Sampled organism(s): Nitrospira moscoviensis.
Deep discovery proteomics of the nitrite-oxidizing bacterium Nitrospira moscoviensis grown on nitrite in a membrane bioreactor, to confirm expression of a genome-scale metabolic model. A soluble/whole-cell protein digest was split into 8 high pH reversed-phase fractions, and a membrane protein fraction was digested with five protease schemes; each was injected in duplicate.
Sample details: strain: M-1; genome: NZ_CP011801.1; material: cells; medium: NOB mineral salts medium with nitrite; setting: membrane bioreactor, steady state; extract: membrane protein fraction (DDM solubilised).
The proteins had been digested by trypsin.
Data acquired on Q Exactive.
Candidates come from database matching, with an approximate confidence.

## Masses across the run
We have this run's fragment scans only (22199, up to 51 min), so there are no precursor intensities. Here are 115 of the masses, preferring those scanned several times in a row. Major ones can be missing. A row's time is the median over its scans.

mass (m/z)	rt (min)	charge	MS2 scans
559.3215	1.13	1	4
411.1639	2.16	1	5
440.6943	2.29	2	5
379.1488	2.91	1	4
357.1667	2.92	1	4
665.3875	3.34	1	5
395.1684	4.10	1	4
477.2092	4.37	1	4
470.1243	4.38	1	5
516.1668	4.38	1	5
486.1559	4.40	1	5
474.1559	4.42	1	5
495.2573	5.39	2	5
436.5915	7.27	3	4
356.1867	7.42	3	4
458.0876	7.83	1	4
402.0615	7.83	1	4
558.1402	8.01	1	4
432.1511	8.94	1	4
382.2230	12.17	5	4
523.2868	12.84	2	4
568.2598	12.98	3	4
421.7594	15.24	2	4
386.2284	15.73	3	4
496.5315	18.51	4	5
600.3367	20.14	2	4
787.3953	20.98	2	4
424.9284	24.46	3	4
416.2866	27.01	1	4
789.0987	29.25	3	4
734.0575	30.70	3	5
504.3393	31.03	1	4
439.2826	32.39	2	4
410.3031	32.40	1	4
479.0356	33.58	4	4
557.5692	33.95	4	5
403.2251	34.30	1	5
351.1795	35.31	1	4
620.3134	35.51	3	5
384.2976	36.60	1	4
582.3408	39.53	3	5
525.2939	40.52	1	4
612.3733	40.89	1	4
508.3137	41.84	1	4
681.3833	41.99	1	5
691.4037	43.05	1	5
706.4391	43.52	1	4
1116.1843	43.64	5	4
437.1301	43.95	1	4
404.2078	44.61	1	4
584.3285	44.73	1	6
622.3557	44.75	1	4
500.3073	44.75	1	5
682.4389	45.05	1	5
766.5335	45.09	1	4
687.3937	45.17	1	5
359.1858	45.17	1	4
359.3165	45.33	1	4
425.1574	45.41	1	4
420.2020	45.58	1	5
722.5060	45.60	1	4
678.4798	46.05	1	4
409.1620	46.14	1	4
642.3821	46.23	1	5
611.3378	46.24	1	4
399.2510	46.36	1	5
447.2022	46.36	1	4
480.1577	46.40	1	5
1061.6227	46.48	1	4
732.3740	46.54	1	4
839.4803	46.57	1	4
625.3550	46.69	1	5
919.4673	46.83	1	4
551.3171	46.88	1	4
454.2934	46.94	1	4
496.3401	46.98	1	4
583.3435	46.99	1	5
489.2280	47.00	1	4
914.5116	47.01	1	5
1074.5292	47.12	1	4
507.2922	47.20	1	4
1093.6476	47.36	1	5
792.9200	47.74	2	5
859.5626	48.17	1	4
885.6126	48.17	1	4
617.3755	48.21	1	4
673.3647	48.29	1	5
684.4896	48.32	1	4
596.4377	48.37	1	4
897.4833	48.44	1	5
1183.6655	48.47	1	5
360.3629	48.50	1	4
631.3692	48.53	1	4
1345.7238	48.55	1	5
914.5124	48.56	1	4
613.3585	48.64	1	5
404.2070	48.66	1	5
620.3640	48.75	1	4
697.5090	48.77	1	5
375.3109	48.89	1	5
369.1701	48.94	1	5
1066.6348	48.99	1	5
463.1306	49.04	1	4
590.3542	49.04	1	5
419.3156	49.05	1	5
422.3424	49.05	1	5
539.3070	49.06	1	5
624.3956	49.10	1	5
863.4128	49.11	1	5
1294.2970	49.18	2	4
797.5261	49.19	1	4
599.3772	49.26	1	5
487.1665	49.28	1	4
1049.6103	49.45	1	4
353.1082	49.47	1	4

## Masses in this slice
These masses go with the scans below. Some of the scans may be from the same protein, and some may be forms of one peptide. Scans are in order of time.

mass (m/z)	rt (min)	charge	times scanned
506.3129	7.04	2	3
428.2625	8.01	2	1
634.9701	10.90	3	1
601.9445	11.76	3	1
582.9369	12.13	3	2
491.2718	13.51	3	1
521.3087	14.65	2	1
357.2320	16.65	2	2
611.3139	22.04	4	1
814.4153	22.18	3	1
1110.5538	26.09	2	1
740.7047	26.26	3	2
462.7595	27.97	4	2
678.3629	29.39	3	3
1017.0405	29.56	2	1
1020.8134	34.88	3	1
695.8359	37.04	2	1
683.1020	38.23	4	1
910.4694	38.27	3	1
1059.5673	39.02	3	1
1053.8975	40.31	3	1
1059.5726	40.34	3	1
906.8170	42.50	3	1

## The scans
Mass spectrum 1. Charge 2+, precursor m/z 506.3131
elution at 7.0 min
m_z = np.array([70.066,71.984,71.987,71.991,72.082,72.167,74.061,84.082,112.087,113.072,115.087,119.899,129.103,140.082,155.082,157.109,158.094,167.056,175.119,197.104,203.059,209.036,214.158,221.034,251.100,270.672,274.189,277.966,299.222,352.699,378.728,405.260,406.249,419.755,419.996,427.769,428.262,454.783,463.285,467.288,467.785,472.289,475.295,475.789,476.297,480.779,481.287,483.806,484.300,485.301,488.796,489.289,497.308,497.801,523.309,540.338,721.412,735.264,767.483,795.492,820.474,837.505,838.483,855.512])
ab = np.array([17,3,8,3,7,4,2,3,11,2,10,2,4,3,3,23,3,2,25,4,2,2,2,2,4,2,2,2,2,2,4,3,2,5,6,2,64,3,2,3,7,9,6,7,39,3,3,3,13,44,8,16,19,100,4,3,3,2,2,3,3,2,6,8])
Likeliest peptide: RGIGRPTVR
Match probability: 0.90
Other contenders: none
Ions assigned: 175.12 -> y1; 274.19 -> y2; 472.29 -> y4; 855.51 -> y8; 428.26 -> y8^2+; 540.34 -> b5; 270.67 -> b5^2+; 837.51 -> b8; 157.11 -> y1-H2O; 158.09 -> y1-NH3; 838.48 -> y8-NH3; 197.10 -> b2-NH3; 523.31 -> b5-NH3; 721.41 -> b7-NH3; 820.47 -> b8-NH3; 299.22 -> a3; 497.31 -> precursor-H2O^2+; 497.80 -> precursor-NH3^2+; 70.07 -> immonium P; 72.08 -> immonium V; 74.06 -> immonium T; 112.09 -> immonium R-NH3

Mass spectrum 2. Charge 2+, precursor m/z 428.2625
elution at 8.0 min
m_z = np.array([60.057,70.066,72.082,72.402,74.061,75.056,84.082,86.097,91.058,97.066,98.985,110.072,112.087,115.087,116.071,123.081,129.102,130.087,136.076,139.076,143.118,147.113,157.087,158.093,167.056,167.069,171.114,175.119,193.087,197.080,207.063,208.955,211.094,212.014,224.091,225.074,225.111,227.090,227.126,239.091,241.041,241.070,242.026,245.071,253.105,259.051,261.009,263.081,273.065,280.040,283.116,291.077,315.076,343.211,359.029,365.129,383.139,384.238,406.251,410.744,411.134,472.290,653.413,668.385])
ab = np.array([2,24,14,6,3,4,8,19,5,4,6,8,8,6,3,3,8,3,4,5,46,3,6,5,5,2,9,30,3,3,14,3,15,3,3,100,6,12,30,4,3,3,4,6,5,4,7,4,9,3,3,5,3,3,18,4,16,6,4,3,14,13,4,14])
Relative to scan 1, this peptide measures about 156.10 Da lighter. Recurring here: scan 1's y1 and y4. Moved by the same mass: that scan's b5 to 384.24 (b4 here).
Likeliest peptide: GIGRPTVR
Match probability: 0.90
Other contenders: none
Ions assigned: 175.12 -> y1; 472.29 -> y4; 343.21 -> y6^2+; 171.11 -> b2; 384.24 -> b4; 158.09 -> y1-NH3; 668.39 -> y6-NH3; 143.12 -> a2; 70.07 -> immonium P; 72.08 -> immonium V; 74.06 -> immonium T; 86.10 -> immonium L/I; 112.09 -> immonium R-NH3

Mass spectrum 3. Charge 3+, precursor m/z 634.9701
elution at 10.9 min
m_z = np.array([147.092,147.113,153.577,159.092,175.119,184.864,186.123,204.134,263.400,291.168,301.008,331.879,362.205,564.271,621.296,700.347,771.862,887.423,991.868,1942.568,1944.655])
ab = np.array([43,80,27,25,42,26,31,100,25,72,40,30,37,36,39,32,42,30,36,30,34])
Likeliest peptide: RGATERDGFHNWNASGK
Match probability: 0.90
Other contenders: none
Ions assigned: 147.11 -> y1; 204.13 -> y2; 291.17 -> y3; 362.21 -> y4; 564.27 -> b10^2+; 621.30 -> b11^2+; 186.12 -> y2-H2O; 159.09 -> immonium W

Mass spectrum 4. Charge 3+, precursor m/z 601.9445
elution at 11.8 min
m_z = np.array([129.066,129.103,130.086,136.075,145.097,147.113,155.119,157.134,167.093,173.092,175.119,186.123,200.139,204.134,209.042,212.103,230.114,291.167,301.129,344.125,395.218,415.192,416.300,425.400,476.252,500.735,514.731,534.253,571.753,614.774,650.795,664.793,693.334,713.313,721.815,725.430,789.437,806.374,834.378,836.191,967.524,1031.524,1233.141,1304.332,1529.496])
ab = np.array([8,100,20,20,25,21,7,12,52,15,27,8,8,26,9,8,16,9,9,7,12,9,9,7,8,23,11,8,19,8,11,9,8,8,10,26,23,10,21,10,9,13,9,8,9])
Compared with scan 3, the neutral mass is about 99.08 Da lighter. Recurring here: that scan's y1, y2 and y3. Moved by the same mass, divided by the ion's charge: scan 3's b10^2+ to 514.73 (b9^2+ here), b11^2+ to 571.75 (b10^2+ here).
Likeliest peptide: GATERDGFH(+57.02)NWNASGK
Match probability: 0.75
Other contenders: none
Ions assigned: 147.11 -> y1; 204.13 -> y2; 291.17 -> y3; 129.07 -> b2; 230.11 -> b3; 834.38 -> b8; 514.73 -> b9^2+; 571.75 -> b10^2+; 664.79 -> b11^2+; 721.82 -> b12^2+; 129.10 -> y1-H2O; 130.09 -> y1-NH3; 186.12 -> y2-H2O; 173.09 -> y4-NH3^2+; 212.10 -> b3-H2O; 806.37 -> a8

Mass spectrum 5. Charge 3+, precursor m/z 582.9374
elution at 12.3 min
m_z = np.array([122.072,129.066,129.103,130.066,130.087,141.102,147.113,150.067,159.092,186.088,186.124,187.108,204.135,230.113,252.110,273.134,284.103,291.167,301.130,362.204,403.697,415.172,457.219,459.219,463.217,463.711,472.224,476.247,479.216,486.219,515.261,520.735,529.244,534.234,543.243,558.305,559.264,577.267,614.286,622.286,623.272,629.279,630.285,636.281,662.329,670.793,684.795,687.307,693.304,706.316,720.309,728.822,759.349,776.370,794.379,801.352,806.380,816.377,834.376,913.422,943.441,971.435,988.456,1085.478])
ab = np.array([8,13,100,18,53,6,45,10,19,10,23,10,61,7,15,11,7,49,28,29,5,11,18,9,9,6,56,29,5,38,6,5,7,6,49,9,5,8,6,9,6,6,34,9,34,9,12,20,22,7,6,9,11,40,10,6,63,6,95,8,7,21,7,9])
Relative to scan 3, the neutral mass is about 156.10 Da lighter. Shared peaks include that scan's y1, y2, y3 and y4. Moved by the same mass, divided by the ion's charge: scan 3's b10^2+ to 486.22 (b9^2+ here), b11^2+ to 543.24 (b10^2+ here).
Likeliest peptide: GATERDGFHNWNASGK
Match probability: 0.99
Other contenders: none
Ions assigned: 147.11 -> y1; 204.14 -> y2; 291.17 -> y3; 362.20 -> y4; 476.25 -> y5; 662.33 -> y6; 776.37 -> y7; 913.42 -> y8; 457.22 -> y8^2+; 559.26 -> y10^2+; 759.35 -> y13^2+; 129.07 -> b2; 230.11 -> b3; 515.26 -> b5; 630.29 -> b6; 687.31 -> b7; 834.38 -> b8; 971.44 -> b9; 486.22 -> b9^2+; 1085.48 -> b10; 543.24 -> b10^2+; 636.28 -> b11^2+; 693.30 -> b12^2+; 728.82 -> b13^2+; 129.10 -> y1-H2O; 130.09 -> y1-NH3; 186.12 -> y2-H2O; 187.11 -> y2-NH3; 459.22 -> y5-NH3; 801.35 -> y14-NH3^2+; 534.23 -> b10-H2O^2+; 684.80 -> b12-NH3^2+; 720.31 -> b13-NH3^2+; 806.38 -> a8; 943.44 -> a9; 577.27 -> precursor-NH3^3+; 186.09 -> int. NA; 252.11 -> int. HN; 273.13 -> int. NW-CO; 301.13 -> int. NW; 415.17 -> int. NWN; 159.09 -> immonium W

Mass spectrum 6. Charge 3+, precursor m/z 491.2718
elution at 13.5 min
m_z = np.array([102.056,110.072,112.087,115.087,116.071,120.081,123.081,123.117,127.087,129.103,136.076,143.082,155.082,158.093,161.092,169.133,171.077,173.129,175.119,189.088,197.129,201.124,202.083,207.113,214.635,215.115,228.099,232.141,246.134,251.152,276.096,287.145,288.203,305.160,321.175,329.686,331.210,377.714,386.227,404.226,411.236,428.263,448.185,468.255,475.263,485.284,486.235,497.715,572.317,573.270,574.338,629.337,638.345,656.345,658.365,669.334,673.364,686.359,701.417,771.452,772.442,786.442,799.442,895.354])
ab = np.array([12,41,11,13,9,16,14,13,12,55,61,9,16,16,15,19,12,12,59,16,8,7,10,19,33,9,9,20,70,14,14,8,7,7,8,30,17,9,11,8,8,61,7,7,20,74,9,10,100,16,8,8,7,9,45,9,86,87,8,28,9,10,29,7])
Likeliest peptide: SNQRSLITSGPVGR
Match probability: 0.99
Other contenders: none
Ions assigned: 175.12 -> y1; 232.14 -> y2; 331.21 -> y3; 428.26 -> y4; 214.64 -> y4^2+; 485.28 -> y5; 572.32 -> y6; 673.36 -> y7; 786.44 -> y8; 202.08 -> b2; 573.27 -> b5; 686.36 -> b6; 799.44 -> b7; 158.09 -> y1-NH3; 215.12 -> y2-NH3; 411.24 -> y4-NH3; 468.26 -> y5-NH3; 669.33 -> b6-NH3; 658.37 -> a6; 771.45 -> a7; 127.09 -> int. GP-CO; 155.08 -> int. GP; 161.09 -> int. TS-CO; 169.13 -> int. PV-CO; 171.08 -> int. TS-H2O; 173.13 -> int. SL-CO; 189.09 -> int. TS; 197.13 -> int. PV; 201.12 -> int. SL; 112.09 -> immonium R-NH3

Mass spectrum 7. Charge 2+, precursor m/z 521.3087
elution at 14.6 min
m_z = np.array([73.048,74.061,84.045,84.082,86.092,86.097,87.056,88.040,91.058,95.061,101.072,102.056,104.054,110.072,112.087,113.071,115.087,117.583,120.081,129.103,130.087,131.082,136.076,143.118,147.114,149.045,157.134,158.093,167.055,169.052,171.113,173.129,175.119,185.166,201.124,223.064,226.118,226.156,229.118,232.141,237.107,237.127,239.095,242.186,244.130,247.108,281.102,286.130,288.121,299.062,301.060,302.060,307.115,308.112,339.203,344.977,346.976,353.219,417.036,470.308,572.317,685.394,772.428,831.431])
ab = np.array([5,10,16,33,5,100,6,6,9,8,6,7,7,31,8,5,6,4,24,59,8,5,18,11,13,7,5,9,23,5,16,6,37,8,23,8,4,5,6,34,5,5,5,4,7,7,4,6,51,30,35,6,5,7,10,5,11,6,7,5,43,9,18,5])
Likeliest peptide: LGVSLPKDGR
Match probability: 0.99
Other contenders: none
Ions assigned: 175.12 -> y1; 232.14 -> y2; 572.32 -> y5; 685.39 -> y6; 772.43 -> y7; 171.11 -> b2; 158.09 -> y1-NH3; 339.20 -> b4-H2O; 143.12 -> a2; 242.19 -> a3; 226.12 -> int. GVS-H2O; 244.13 -> int. GVS; 84.08 -> immonium K-NH3; 86.10 -> immonium L/I; 88.04 -> immonium D; 112.09 -> immonium R-NH3

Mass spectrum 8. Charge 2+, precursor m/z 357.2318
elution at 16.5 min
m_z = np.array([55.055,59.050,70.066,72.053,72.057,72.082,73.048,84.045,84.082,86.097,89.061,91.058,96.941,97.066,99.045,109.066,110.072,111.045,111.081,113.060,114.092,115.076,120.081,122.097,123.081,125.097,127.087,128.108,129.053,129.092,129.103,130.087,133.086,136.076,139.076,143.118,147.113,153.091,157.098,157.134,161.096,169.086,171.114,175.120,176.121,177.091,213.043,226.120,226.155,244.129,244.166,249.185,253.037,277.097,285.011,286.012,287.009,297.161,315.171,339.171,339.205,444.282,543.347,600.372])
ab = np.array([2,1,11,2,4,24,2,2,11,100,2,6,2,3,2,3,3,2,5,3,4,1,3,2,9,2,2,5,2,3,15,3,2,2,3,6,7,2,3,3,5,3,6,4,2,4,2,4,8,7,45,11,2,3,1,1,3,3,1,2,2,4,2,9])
Compared with scan 7, this peptide measures about 328.15 Da lighter. Recurring here: that scan's b2. Moved by the same mass: that scan's y5 to 244.17 (y2 here), y7 to 444.28 (y4 here).
Likeliest peptide: LGVSLPK
Match probability: 0.99
Other contenders: none
Ions assigned: 147.11 -> y1; 244.17 -> y2; 444.28 -> y4; 543.35 -> y5; 600.37 -> y6; 171.11 -> b2; 129.10 -> y1-H2O; 130.09 -> y1-NH3; 226.16 -> y2-H2O; 339.21 -> b4-H2O; 143.12 -> a2; 157.10 -> int. GV; 226.12 -> int. GVS-H2O; 244.13 -> int. GVS; 70.07 -> immonium P; 72.08 -> immonium V; 84.08 -> immonium K-NH3; 86.10 -> immonium L/I

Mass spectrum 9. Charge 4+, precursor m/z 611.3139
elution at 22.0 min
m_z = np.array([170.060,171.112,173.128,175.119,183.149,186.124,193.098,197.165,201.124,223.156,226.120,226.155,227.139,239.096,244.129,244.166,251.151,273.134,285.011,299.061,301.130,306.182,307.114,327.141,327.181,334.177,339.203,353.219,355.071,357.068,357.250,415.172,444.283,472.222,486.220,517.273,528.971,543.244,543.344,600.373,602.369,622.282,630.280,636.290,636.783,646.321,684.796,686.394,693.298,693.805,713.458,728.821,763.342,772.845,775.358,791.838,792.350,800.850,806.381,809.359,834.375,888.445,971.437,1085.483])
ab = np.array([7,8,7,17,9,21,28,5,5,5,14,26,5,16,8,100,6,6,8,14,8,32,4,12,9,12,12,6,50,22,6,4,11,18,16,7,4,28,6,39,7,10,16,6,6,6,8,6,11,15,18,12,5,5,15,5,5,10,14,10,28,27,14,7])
Likeliest peptide: GATERDGFHNWNASGKLGVSLPK picked at isotope +1
Match probability: 0.98
Other contenders: none
Ions assigned: 244.17 -> y2; 357.25 -> y3; 444.28 -> y4; 543.34 -> y5; 600.37 -> y6; 713.46 -> y7; 630.28 -> b6; 834.38 -> b8; 971.44 -> b9; 486.22 -> b9^2+; 1085.48 -> b10; 543.24 -> b10^2+; 636.29 -> b11^2+; 693.30 -> b12^2+; 728.82 -> b13^2+; 800.85 -> b15^2+; 226.16 -> y2-H2O; 227.14 -> y2-NH3; 684.80 -> b12-NH3^2+; 763.34 -> b14-H2O^2+; 791.84 -> b15-H2O^2+; 806.38 -> a8; 171.11 -> int. LG; 173.13 -> int. SL-CO; 186.12 -> int. GK; 201.12 -> int. SL; 226.12 -> int. GVS-H2O; 244.13 -> int. GVS; 273.13 -> int. NW-CO; 301.13 -> int. NW; 415.17 -> int. NWN; 693.81 -> b12^2+ isotope

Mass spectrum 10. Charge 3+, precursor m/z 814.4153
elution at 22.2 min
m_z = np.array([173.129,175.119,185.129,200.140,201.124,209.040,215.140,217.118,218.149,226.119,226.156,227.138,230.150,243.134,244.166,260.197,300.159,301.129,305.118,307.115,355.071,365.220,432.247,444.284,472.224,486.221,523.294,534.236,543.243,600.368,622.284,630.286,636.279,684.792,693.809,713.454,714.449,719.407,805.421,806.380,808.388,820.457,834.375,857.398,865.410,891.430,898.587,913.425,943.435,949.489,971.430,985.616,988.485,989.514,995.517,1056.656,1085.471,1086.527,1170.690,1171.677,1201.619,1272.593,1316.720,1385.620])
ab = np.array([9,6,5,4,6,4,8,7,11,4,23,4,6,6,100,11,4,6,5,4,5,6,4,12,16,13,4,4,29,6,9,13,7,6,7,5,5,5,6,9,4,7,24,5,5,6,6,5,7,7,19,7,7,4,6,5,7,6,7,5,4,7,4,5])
Compared with scan 5, the neutral mass is about 694.43 Da heavier. The peaks in common include scan 5's b6, b8, b9, b9^2+, b10, b10^2+ and b11^2+. Moved by the same mass: that scan's y2 to 898.59 (y9 here), y3 to 985.62 (y10 here), y4 to 1056.66 (y11 here), y5 to 1170.69 (y12 here).
Likeliest peptide: GATERDGFHNWNASGKLGVSLPK
Match probability: 0.99
Other contenders: none
Ions assigned: 244.17 -> y2; 444.28 -> y4; 600.37 -> y6; 713.45 -> y7; 898.59 -> y9; 985.62 -> y10; 1056.66 -> y11; 1170.69 -> y12; 630.29 -> b6; 834.38 -> b8; 971.43 -> b9; 486.22 -> b9^2+; 1085.47 -> b10; 543.24 -> b10^2+; 636.28 -> b11^2+; 1385.62 -> b12; 226.16 -> y2-H2O; 227.14 -> y2-NH3; 534.24 -> b10-H2O^2+; 684.79 -> b12-NH3^2+; 806.38 -> a8; 943.44 -> a9; 173.13 -> int. SL-CO; 201.12 -> int. SL; 301.13 -> int. NW

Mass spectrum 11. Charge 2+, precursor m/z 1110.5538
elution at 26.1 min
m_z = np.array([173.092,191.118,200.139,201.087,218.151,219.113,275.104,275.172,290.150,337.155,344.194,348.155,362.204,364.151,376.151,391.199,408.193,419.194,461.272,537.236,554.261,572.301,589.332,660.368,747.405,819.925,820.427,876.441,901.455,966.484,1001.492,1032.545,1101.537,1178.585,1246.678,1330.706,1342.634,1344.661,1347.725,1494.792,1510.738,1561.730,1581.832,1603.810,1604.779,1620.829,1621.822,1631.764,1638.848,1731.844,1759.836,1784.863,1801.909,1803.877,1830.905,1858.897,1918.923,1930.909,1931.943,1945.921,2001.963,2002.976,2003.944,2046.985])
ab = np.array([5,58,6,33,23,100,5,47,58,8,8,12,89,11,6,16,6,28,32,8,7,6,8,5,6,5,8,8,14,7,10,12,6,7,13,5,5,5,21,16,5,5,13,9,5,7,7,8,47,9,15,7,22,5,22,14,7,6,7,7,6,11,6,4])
Likeliest peptide: AFAEYGSFTTLRESAQVSGAK
Match probability: 0.99
Other contenders: none
Ions assigned: 218.15 -> y2; 275.17 -> y3; 362.20 -> y4; 461.27 -> y5; 589.33 -> y6; 660.37 -> y7; 747.41 -> y8; 876.44 -> y9; 1032.55 -> y10; 1246.68 -> y12; 1347.73 -> y13; 1494.79 -> y14; 1581.83 -> y15; 1638.85 -> y16; 819.93 -> y16^2+; 1801.91 -> y17; 901.46 -> y17^2+; 1001.49 -> y19^2+; 219.11 -> b2; 290.15 -> b3; 419.19 -> b4; 1344.66 -> b12; 1631.76 -> b15; 1759.84 -> b16; 1858.90 -> b17; 1945.92 -> b18; 200.14 -> y2-H2O; 344.19 -> y4-H2O; 572.30 -> y6-NH3; 1330.71 -> y13-NH3; 1620.83 -> y16-H2O; 1621.82 -> y16-NH3; 191.12 -> a2; 391.20 -> a4; 1731.84 -> a16; 1830.91 -> a17; 1101.54 -> precursor-H2O^2+; 173.09 -> int. AE-CO; 201.09 -> int. AE; 348.16 -> int. FAE; 364.15 -> int. AEY; 820.43 -> y16^2+ isotope

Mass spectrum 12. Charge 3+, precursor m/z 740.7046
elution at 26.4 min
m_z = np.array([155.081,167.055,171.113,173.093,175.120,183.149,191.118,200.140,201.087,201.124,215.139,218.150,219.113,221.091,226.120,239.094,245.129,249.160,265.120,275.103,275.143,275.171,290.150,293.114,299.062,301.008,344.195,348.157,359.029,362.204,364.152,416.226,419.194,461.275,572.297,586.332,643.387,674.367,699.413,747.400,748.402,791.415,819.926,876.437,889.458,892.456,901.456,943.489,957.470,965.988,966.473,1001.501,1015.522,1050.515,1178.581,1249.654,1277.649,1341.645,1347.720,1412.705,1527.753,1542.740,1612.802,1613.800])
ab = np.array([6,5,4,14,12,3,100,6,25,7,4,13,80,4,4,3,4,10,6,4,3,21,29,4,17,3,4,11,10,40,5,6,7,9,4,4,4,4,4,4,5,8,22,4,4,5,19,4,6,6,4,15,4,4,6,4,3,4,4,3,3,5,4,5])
Same neutral mass as scan 11, in a different charge state and at about the same time. The peaks in common include scan 11's y4, y5, y8, y9, y13, y16^2+, y17^2+ and y19^2+.
Likeliest peptide: AFAEYGSFTTLRESAQVSGAK
Match probability: 0.99
Other contenders: none
Ions assigned: 218.15 -> y2; 275.17 -> y3; 362.20 -> y4; 461.28 -> y5; 747.40 -> y8; 876.44 -> y9; 1347.72 -> y13; 674.37 -> y13^2+; 791.42 -> y15^2+; 819.93 -> y16^2+; 901.46 -> y17^2+; 965.99 -> y18^2+; 1001.50 -> y19^2+; 219.11 -> b2; 290.15 -> b3; 419.19 -> b4; 200.14 -> y2-H2O; 201.12 -> y2-NH3; 344.20 -> y4-H2O; 173.09 -> y4-NH3^2+; 572.30 -> y6-NH3; 1015.52 -> y10-NH3; 892.46 -> y17-H2O^2+; 957.47 -> y18-NH3^2+; 1542.74 -> b14-H2O; 191.12 -> a2; 201.09 -> int. AE; 215.14 -> int. TL; 221.09 -> int. YG; 265.12 -> int. EY-CO; 275.10 -> int. EY-H2O; 293.11 -> int. EY; 348.16 -> int. FAE; 364.15 -> int. AEY

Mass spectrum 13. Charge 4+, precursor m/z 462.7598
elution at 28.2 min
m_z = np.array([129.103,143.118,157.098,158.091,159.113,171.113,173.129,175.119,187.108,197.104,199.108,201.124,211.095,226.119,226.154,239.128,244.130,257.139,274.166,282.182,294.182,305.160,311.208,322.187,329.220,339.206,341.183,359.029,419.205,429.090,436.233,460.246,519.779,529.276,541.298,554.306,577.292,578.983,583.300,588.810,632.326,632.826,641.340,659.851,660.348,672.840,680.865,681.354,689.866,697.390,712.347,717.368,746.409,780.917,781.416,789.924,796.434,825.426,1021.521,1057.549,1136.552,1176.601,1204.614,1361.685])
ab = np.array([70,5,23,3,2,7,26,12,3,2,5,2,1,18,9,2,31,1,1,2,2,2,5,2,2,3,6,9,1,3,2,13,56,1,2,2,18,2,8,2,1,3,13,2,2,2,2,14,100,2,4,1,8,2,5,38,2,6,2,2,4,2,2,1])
Likeliest peptide: LGVSLPKDGRLEFNFR
Match probability: 0.99
Other contenders: none
Ions assigned: 175.12 -> y1; 322.19 -> y2; 436.23 -> y3; 583.30 -> y4; 712.35 -> y5; 825.43 -> y6; 519.78 -> y8^2+; 577.29 -> y9^2+; 641.34 -> y10^2+; 689.87 -> y11^2+; 460.25 -> y11^3+; 746.41 -> y12^2+; 789.92 -> y13^2+; 578.98 -> y15^3+; 171.11 -> b2; 158.09 -> y1-NH3; 305.16 -> y2-NH3; 419.21 -> y3-NH3; 1021.52 -> y8-NH3; 1136.55 -> y9-NH3; 632.83 -> y10-NH3^2+; 680.87 -> y11-H2O^2+; 681.35 -> y11-NH3^2+; 780.92 -> y13-H2O^2+; 781.42 -> y13-NH3^2+; 339.21 -> b4-H2O; 143.12 -> a2; 129.10 -> int. GV-CO; 157.10 -> int. GV; 159.11 -> int. VS-CO; 173.13 -> int. SL-CO; 187.11 -> int. VS; 201.12 -> int. SL; 226.15 -> int. PK; 244.13 -> int. KD; 341.18 -> int. PKD; 554.31 -> int. PKDGR

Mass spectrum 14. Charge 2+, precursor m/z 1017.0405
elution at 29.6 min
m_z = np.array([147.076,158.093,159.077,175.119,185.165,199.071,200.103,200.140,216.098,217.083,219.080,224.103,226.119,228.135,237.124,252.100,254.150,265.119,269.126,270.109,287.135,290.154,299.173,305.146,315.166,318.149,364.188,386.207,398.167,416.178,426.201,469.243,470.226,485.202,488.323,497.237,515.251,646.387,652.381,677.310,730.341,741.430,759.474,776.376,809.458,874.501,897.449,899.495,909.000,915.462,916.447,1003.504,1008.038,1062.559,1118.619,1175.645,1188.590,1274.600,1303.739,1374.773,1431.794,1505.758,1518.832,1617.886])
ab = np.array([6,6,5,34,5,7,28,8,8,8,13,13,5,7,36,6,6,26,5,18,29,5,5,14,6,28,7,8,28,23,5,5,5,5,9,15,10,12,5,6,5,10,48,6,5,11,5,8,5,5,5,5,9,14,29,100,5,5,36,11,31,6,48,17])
Likeliest peptide: ESAQVSGAKGPFDLSASLLR
Match probability: 0.99
Other contenders: none
Ions assigned: 175.12 -> y1; 488.32 -> y4; 646.39 -> y6; 759.47 -> y7; 874.50 -> y8; 1118.62 -> y10; 1175.65 -> y11; 1303.74 -> y12; 652.38 -> y12^2+; 1374.77 -> y13; 1431.79 -> y14; 1518.83 -> y15; 1617.89 -> y16; 809.46 -> y16^2+; 909.00 -> y18^2+; 217.08 -> b2; 416.18 -> b4; 515.25 -> b5; 730.34 -> b8; 915.46 -> b10; 1274.60 -> b13; 158.09 -> y1-NH3; 199.07 -> b2-H2O; 270.11 -> b3-H2O; 398.17 -> b4-H2O; 497.24 -> b5-H2O; 897.45 -> b10-H2O; 1008.04 -> precursor-H2O^2+; 159.08 -> int. SA; 200.10 -> int. AQ; 200.14 -> int. AK; 216.10 -> int. SGA; 228.14 -> int. QV; 269.13 -> int. SAQ-H2O; 287.14 -> int. SAQ; 299.17 -> int. AQV; 315.17 -> int. QVS; 386.21 -> int. SAQV

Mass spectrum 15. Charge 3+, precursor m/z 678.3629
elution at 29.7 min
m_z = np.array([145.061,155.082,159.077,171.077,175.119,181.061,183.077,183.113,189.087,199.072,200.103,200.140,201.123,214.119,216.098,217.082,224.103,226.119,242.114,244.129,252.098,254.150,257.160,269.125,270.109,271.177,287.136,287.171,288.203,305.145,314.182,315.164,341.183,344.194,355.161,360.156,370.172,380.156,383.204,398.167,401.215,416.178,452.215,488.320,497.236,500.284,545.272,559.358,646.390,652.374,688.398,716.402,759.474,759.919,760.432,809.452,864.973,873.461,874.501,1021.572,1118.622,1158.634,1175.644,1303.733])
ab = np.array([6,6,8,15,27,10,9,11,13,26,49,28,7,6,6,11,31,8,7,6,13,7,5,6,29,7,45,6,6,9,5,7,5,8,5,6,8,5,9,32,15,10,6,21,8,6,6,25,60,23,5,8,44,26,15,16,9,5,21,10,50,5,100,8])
The same neutral mass as scan 14, at another charge and at about the same time. The peaks in common include scan 14's y6, y7, y8, y10, y11, y12, y12^2+ and y16^2+.
Likeliest peptide: ESAQVSGAKGPFDLSASLLR
Match probability: 0.99
Other contenders: none
Ions assigned: 175.12 -> y1; 288.20 -> y2; 488.32 -> y4; 559.36 -> y5; 646.39 -> y6; 759.47 -> y7; 874.50 -> y8; 1021.57 -> y9; 1118.62 -> y10; 1175.64 -> y11; 1303.73 -> y12; 652.37 -> y12^2+; 716.40 -> y14^2+; 759.92 -> y15^2+; 809.45 -> y16^2+; 217.08 -> b2; 416.18 -> b4; 271.18 -> y2-NH3; 864.97 -> y17-NH3^2+; 199.07 -> b2-H2O; 270.11 -> b3-H2O; 398.17 -> b4-H2O; 497.24 -> b5-H2O; 189.09 -> a2; 145.06 -> int. SG; 155.08 -> int. GP; 159.08 -> int. SA; 183.11 -> int. LS-H2O; 200.10 -> int. AQ; 200.14 -> int. AK; 201.12 -> int. LS; 216.10 -> int. SGA; 226.12 -> int. VSG-H2O; 244.13 -> int. VSG; 257.16 -> int. GAK; 269.13 -> int. SAQ-H2O; 287.14 -> int. SAQ; 314.18 -> int. GAKG; 315.16 -> int. QVS; 344.19 -> int. SGAK; 360.16 -> int. PFD

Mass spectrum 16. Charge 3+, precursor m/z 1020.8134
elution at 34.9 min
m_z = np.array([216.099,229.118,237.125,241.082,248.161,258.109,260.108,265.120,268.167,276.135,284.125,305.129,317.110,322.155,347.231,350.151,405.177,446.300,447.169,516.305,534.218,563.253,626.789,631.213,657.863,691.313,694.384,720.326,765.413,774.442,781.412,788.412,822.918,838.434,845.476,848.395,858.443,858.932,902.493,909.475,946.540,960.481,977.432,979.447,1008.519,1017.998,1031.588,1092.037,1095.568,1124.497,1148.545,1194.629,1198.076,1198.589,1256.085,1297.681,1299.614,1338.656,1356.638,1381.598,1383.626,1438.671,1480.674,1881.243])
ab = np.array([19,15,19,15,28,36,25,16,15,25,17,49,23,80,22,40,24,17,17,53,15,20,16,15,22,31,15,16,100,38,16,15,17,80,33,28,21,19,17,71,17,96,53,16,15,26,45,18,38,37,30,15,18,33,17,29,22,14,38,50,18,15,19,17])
Likeliest peptide: WYNSDVNFDGFADSGAPADILGSRQTTR
Match probability: 0.90
Other contenders: none
Ions assigned: 1031.59 -> y9; 516.31 -> y9^2+; 657.86 -> y12^2+; 765.41 -> y15^2+; 822.92 -> y16^2+; 858.44 -> y17^2+; 960.48 -> y19^2+; 1018.00 -> y20^2+; 1148.55 -> y22^2+; 1198.08 -> y23^2+; 350.15 -> b2; 788.41 -> y7-NH3; 1297.68 -> y12-NH3; 447.17 -> b3-NH3; 322.16 -> a2; 216.10 -> int. SGA; 276.14 -> int. GFA; 284.13 -> int. PAD; 317.11 -> int. NSD

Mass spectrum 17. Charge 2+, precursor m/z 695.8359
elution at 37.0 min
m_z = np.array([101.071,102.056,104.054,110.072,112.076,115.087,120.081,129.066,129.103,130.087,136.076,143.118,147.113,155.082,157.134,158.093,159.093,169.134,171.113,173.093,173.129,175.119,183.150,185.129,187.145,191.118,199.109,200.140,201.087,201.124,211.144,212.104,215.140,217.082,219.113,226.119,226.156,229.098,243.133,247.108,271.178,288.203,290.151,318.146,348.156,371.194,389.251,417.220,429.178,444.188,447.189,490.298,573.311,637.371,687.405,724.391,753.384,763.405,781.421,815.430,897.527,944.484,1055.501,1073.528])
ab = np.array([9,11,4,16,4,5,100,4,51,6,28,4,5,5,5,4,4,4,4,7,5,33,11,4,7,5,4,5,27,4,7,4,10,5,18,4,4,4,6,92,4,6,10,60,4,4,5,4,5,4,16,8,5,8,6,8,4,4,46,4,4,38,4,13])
Likeliest peptide: (+27.99)-AFAEYGSFTTLR
Match probability: 0.85
Other contenders: none
Ions assigned: 175.12 -> y1; 288.20 -> y2; 389.25 -> y3; 490.30 -> y4; 637.37 -> y5; 781.42 -> y7; 944.48 -> y8; 1073.53 -> y9; 247.11 -> b2; 318.15 -> b3; 447.19 -> b4; 158.09 -> y1-NH3; 271.18 -> y2-NH3; 763.41 -> y7-H2O; 229.10 -> b2-H2O; 429.18 -> b4-H2O; 219.11 -> a2; 290.15 -> a3; 173.09 -> int. AE-CO; 187.15 -> int. TL-CO; 201.09 -> int. AE; 215.14 -> int. TL; 348.16 -> int. FAE; 102.06 -> immonium E; 120.08 -> immonium F; 136.08 -> immonium Y

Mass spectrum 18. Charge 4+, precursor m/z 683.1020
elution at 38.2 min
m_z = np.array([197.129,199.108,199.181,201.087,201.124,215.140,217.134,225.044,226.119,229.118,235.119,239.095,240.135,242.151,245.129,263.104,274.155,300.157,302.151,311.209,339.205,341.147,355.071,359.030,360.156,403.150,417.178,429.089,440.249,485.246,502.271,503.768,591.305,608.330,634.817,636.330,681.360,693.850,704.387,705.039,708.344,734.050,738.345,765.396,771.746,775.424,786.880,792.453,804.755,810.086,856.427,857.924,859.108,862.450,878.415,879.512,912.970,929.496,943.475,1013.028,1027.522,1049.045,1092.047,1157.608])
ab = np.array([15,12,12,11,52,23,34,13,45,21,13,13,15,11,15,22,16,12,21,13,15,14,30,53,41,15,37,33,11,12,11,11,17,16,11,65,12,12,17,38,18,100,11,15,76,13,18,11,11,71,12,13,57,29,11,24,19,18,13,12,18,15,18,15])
Likeliest peptide: GPFDLSASLLRWDASSFSAINYRR
Match probability: 0.99
Other contenders: none
Ions assigned: 608.33 -> y4; 792.45 -> y6; 440.25 -> y7^2+; 636.33 -> y11^2+; 693.85 -> y12^2+; 786.88 -> y13^2+; 681.36 -> y17^3+; 705.04 -> y18^3+; 734.05 -> y19^3+; 771.75 -> y20^3+; 810.09 -> y21^3+; 859.11 -> y22^3+; 302.15 -> b3; 417.18 -> b4; 765.40 -> b14^2+; 591.31 -> y4-NH3; 704.39 -> y5-NH3; 775.42 -> y6-NH3; 862.45 -> y7-NH3; 856.43 -> y14-NH3^2+; 912.97 -> y15-NH3^2+; 1013.03 -> y17-NH3^2+; 1092.05 -> y19-NH3^2+; 274.16 -> a3; 201.12 -> int. LS; 217.13 -> int. PF-CO; 229.12 -> int. DL; 245.13 -> int. PF; 263.10 -> int. FD; 360.16 -> int. PFD

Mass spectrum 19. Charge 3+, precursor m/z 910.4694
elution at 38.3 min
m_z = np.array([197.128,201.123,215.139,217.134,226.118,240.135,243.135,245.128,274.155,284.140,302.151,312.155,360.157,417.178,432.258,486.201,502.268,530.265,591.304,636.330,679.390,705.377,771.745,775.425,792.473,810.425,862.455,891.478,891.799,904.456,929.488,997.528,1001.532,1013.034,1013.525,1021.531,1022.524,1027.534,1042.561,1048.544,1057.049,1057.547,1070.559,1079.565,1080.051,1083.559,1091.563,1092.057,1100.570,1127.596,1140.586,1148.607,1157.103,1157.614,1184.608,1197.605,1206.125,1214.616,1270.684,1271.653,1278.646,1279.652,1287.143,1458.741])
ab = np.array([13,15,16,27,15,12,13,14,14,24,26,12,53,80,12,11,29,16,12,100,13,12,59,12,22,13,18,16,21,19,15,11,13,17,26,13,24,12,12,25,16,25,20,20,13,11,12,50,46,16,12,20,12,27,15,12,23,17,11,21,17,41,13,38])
The same neutral mass as scan 18, at another charge and at about the same time. Shared peaks include that scan's b3, b4 and y11^2+.
Likeliest peptide: GPFDLSASLLRWDASSFSAINYRR
Match probability: 0.90
Other contenders: none
Ions assigned: 1271.65 -> y11; 636.33 -> y11^2+; 1021.53 -> y17^2+; 1057.05 -> y18^2+; 1100.57 -> y19^2+; 1157.10 -> y20^2+; 1214.62 -> y21^2+; 302.15 -> b3; 417.18 -> b4; 530.27 -> b5; 1001.53 -> b10; 1157.61 -> b11; 1458.74 -> b13; 591.30 -> y4-NH3; 775.43 -> y6-NH3; 862.46 -> y7-NH3; 1013.03 -> y17-NH3^2+; 1048.54 -> y18-NH3^2+; 1091.56 -> y19-H2O^2+; 1092.06 -> y19-NH3^2+; 1148.61 -> y20-NH3^2+; 1206.13 -> y21-NH3^2+; 1279.65 -> y22-NH3^2+; 284.14 -> b3-H2O; 274.16 -> a3; 502.27 -> a5; 904.46 -> precursor-H2O^3+; 201.12 -> int. LS; 217.13 -> int. PF-CO; 245.13 -> int. PF; 360.16 -> int. PFD; 1057.55 -> y18^2+ isotope

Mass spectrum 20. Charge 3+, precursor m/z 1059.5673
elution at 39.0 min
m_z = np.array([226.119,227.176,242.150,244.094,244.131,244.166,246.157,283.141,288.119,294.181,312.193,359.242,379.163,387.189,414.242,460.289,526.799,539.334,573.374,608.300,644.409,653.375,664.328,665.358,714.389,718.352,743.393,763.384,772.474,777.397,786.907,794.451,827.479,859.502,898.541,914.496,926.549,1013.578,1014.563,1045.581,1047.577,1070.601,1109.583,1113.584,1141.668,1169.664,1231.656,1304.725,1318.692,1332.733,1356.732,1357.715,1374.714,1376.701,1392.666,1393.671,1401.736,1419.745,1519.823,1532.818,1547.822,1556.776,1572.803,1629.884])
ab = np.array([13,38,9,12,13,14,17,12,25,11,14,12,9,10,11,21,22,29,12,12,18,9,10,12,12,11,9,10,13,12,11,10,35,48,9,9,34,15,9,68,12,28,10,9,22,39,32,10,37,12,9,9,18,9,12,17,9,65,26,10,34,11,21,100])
Likeliest peptide: QTTRNLIVSGVYSQPITSWWSQALTLAR
Match probability: 0.99
Other contenders: none
Ions assigned: 246.16 -> y2; 359.24 -> y3; 460.29 -> y4; 573.37 -> y5; 644.41 -> y6; 772.47 -> y7; 859.50 -> y8; 1045.58 -> y9; 1231.66 -> y10; 1318.69 -> y11; 1532.82 -> y13; 1629.88 -> y14; 244.13 -> b4^2+; 714.39 -> b6; 827.48 -> b7; 414.24 -> b7^2+; 926.55 -> b8; 1013.58 -> b9; 1070.60 -> b10; 1169.66 -> b11; 1332.73 -> b12; 1419.75 -> b13; 1547.82 -> b14; 526.80 -> b10-H2O^2+; 1401.74 -> b13-H2O; 1141.67 -> a11; 1519.82 -> a14; 226.12 -> int. QP; 227.18 -> int. LI; 294.18 -> int. PIT-H2O; 312.19 -> int. PIT; 379.16 -> int. YSQ

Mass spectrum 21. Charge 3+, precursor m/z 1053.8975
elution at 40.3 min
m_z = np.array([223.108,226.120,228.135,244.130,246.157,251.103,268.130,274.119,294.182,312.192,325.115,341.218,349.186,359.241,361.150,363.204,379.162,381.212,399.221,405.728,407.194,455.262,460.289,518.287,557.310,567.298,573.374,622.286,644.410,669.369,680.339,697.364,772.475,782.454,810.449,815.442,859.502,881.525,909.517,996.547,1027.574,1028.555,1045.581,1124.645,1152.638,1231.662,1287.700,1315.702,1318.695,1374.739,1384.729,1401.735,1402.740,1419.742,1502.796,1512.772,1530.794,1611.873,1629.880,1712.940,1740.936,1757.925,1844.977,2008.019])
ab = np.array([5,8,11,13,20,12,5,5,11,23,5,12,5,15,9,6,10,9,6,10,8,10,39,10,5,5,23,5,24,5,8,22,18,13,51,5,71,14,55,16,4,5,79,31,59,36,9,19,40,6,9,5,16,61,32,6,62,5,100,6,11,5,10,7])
Against scan 20, the neutral mass is about 17.01 Da lighter. Shared peaks include that scan's y5, y6, y7, y8, y9, y10, y11 and y14. Moved by the same mass, divided by the ion's charge: that scan's b6 to 697.36, b7^2+ to 405.73, b9 to 996.55, b11 to 1152.64, b12 to 1315.70.
Likeliest peptide: (-17.03)-QTTRNLIVSGVYSQPITSWWSQALTLAR
Match probability: 0.99
Other contenders: none
Ions assigned: 246.16 -> y2; 359.24 -> y3; 460.29 -> y4; 573.37 -> y5; 644.41 -> y6; 772.48 -> y7; 859.50 -> y8; 1045.58 -> y9; 1231.66 -> y10; 1318.70 -> y11; 1419.74 -> y12; 1629.88 -> y14; 815.44 -> y14^2+; 1757.93 -> y15; 1844.98 -> y16; 2008.02 -> y17; 697.36 -> b6; 349.19 -> b6^2+; 810.45 -> b7; 405.73 -> b7^2+; 909.52 -> b8; 455.26 -> b8^2+; 996.55 -> b9; 1152.64 -> b11; 1315.70 -> b12; 1402.74 -> b13; 1530.79 -> b14; 1740.94 -> b16; 1027.57 -> y9-H2O; 1028.56 -> y9-NH3; 1401.74 -> y12-H2O; 1611.87 -> y14-H2O; 680.34 -> b6-NH3; 518.29 -> b10-H2O^2+; 1384.73 -> b13-H2O; 1512.77 -> b14-H2O; 669.37 -> a6; 782.45 -> a7; 881.53 -> a8; 1124.65 -> a11; 1287.70 -> a12; 1374.74 -> a13; 1502.80 -> a14; 1712.94 -> a16; 223.11 -> int. YS-CO; 226.12 -> int. QP; 228.14 -> int. NL; 244.13 -> int. VSG; 251.10 -> int. YS; 274.12 -> int. SW; 294.18 -> int. PIT-H2O; 312.19 -> int. PIT; 341.22 -> int. NLI; 361.15 -> int. YSQ-H2O; 379.16 -> int. YSQ; 407.19 -> int. SGVY

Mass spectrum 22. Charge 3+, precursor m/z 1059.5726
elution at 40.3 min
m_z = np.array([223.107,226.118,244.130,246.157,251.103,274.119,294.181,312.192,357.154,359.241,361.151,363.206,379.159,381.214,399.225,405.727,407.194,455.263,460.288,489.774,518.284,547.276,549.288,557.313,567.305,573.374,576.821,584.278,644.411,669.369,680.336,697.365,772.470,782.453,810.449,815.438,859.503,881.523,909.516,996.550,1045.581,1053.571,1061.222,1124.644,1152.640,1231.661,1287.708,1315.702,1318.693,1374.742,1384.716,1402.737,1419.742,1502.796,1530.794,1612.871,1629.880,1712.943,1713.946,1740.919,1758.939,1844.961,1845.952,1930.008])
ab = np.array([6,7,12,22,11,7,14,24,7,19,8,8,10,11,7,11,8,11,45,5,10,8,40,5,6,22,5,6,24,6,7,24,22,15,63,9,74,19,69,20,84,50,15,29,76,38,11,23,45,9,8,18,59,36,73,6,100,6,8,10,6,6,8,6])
Same precursor as scan 20. Shared peaks include scan 20's y5, y6, y7, y8, y9, y10, y11 and y14.
Likeliest peptide: QTTRNLIVSGVYSQPITSWWSQALTLAR
Match probability: 0.90
Other contenders: none
Ions assigned: 246.16 -> y2; 359.24 -> y3; 460.29 -> y4; 573.37 -> y5; 644.41 -> y6; 772.47 -> y7; 859.50 -> y8; 1045.58 -> y9; 1231.66 -> y10; 1318.69 -> y11; 1629.88 -> y14; 815.44 -> y14^2+; 1844.96 -> y16; 584.28 -> b5-NH3; 697.37 -> b6-NH3; 810.45 -> b7-NH3; 405.73 -> b7-NH3^2+; 909.52 -> b8-NH3; 455.26 -> b8-NH3^2+; 996.55 -> b9-NH3; 1152.64 -> b11-NH3; 576.82 -> b11-NH3^2+; 1315.70 -> b12-NH3; 1402.74 -> b13-NH3; 1530.79 -> b14-NH3; 1740.92 -> b16-NH3; 1053.57 -> precursor-H2O^3+; 223.11 -> int. YS-CO; 226.12 -> int. QP; 244.13 -> int. VSG; 251.10 -> int. YS; 274.12 -> int. SW; 294.18 -> int. PIT-H2O; 312.19 -> int. PIT; 361.15 -> int. YSQ-H2O; 379.16 -> int. YSQ; 399.23 -> int. PITS; 407.19 -> int. SGVY; 1845.95 -> y16 isotope

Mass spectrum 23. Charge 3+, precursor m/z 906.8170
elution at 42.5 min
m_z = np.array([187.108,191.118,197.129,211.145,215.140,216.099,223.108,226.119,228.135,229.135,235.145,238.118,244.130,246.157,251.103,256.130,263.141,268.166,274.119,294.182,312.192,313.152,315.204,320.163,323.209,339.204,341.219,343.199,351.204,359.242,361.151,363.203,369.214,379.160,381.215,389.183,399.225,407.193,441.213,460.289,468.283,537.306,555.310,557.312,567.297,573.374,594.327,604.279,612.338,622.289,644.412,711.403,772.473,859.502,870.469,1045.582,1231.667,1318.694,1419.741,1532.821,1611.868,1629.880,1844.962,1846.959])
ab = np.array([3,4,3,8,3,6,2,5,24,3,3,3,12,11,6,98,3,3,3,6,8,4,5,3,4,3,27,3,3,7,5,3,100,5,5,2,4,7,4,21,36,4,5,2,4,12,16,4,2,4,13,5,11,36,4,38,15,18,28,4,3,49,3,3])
Compared with scan 20, this peptide measures about 458.25 Da lighter. Shared peaks include scan 20's y6, y7, y8, y9, y10, y11, y13 and y14. Moved by the same mass: scan 20's b10 to 612.34 (b6 here), b11 to 711.40 (b7 here).
Likeliest peptide: (+27.99)-NLIVSGVYSQPITSWWSQALTLAR
Match probability: 0.90
Other contenders: none
Ions assigned: 246.16 -> y2; 359.24 -> y3; 460.29 -> y4; 573.37 -> y5; 644.41 -> y6; 772.47 -> y7; 859.50 -> y8; 1045.58 -> y9; 1231.67 -> y10; 1318.69 -> y11; 1419.74 -> y12; 1532.82 -> y13; 1629.88 -> y14; 1844.96 -> y16; 256.13 -> b2; 369.21 -> b3; 468.28 -> b4; 555.31 -> b5; 612.34 -> b6; 711.40 -> b7; 1611.87 -> y14-H2O; 870.47 -> y15-H2O^2+; 238.12 -> b2-H2O; 351.20 -> b3-H2O; 537.31 -> b5-H2O; 594.33 -> b6-H2O; 228.14 -> a2; 341.22 -> a3; 187.11 -> int. VS; 197.13 -> int. IT-H2O; 211.15 -> int. PI; 215.14 -> int. IT; 216.10 -> int. SQ; 223.11 -> int. YS-CO; 226.12 -> int. QP; 235.15 -> int. VY-CO; 244.13 -> int. VSG; 251.10 -> int. YS; 263.14 -> int. VY; 274.12 -> int. SW; 294.18 -> int. PIT-H2O; 312.19 -> int. PIT; 313.15 -> int. SQP; 320.16 -> int. GVY; 339.20 -> int. QPI; 343.20 -> int. VSGV; 361.15 -> int. YSQ-H2O; 379.16 -> int. YSQ; 399.23 -> int. PITS; 407.19 -> int. SGVY

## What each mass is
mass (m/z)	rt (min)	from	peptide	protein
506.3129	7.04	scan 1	RGIGRPTVR	Putative Vitamin B12 transporter BtuB (A0A0K2GBC1)
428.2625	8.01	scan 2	GIGRPTVR	Putative Vitamin B12 transporter BtuB (A0A0K2GBC1)
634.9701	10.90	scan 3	RGATERDGFHNWNASGK	Putative Vitamin B12 transporter BtuB (A0A0K2GBC1)
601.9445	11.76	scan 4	GATERDGFH(+57.02)NWNASGK (uncertain)	Putative Vitamin B12 transporter BtuB (A0A0K2GBC1), if the peptide is right
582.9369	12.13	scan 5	GATERDGFHNWNASGK	Putative Vitamin B12 transporter BtuB (A0A0K2GBC1)
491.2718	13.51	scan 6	SNQRSLITSGPVGR	Putative Vitamin B12 transporter BtuB (A0A0K2GBC1)
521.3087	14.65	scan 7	LGVSLPKDGR	Putative Vitamin B12 transporter BtuB (A0A0K2GBC1)
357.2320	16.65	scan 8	LGVSLPK	Putative Vitamin B12 transporter BtuB (A0A0K2GBC1)
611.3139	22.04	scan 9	GATERDGFHNWNASGKLGVSLPK picked at isotope +1	Putative Vitamin B12 transporter BtuB (A0A0K2GBC1)
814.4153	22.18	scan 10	GATERDGFHNWNASGKLGVSLPK	Putative Vitamin B12 transporter BtuB (A0A0K2GBC1)
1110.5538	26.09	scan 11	AFAEYGSFTTLRESAQVSGAK	Putative Vitamin B12 transporter BtuB (A0A0K2GBC1)
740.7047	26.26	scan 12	AFAEYGSFTTLRESAQVSGAK	Putative Vitamin B12 transporter BtuB (A0A0K2GBC1)
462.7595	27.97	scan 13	LGVSLPKDGRLEFNFR	Putative Vitamin B12 transporter BtuB (A0A0K2GBC1)
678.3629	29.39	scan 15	ESAQVSGAKGPFDLSASLLR	Putative Vitamin B12 transporter BtuB (A0A0K2GBC1)
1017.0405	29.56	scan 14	ESAQVSGAKGPFDLSASLLR	Putative Vitamin B12 transporter BtuB (A0A0K2GBC1)
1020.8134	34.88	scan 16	WYNSDVNFDGFADSGAPADILGSRQTTR	Putative Vitamin B12 transporter BtuB (A0A0K2GBC1)
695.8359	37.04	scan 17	(+27.99)-AFAEYGSFTTLR	Putative Vitamin B12 transporter BtuB (A0A0K2GBC1)
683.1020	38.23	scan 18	GPFDLSASLLRWDASSFSAINYRR	Putative Vitamin B12 transporter BtuB (A0A0K2GBC1)
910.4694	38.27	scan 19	GPFDLSASLLRWDASSFSAINYRR	Putative Vitamin B12 transporter BtuB (A0A0K2GBC1)
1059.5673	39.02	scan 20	QTTRNLIVSGVYSQPITSWWSQALTLAR	Putative Vitamin B12 transporter BtuB (A0A0K2GBC1)
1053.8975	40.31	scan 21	(-17.03)-QTTRNLIVSGVYSQPITSWWSQALTLAR	Putative Vitamin B12 transporter BtuB (A0A0K2GBC1)
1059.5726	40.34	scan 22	QTTRNLIVSGVYSQPITSWWSQALTLAR	Putative Vitamin B12 transporter BtuB (A0A0K2GBC1)
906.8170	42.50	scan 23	(+27.99)-NLIVSGVYSQPITSWWSQALTLAR	Putative Vitamin B12 transporter BtuB (A0A0K2GBC1)

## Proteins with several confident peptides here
- Scans 1, 2, 3, 5, 6, 7, 8, 9, 10, 11, 12, 13, 14, 15, 16, 17, 18, 19, 20, 21, 22 and 23: 16 peptides of Putative Vitamin B12 transporter BtuB (NITMOv2_1830, A0A0K2GBC1). These scans cover residues 168-319 of its 674 residues. Scan 4 may belong here too.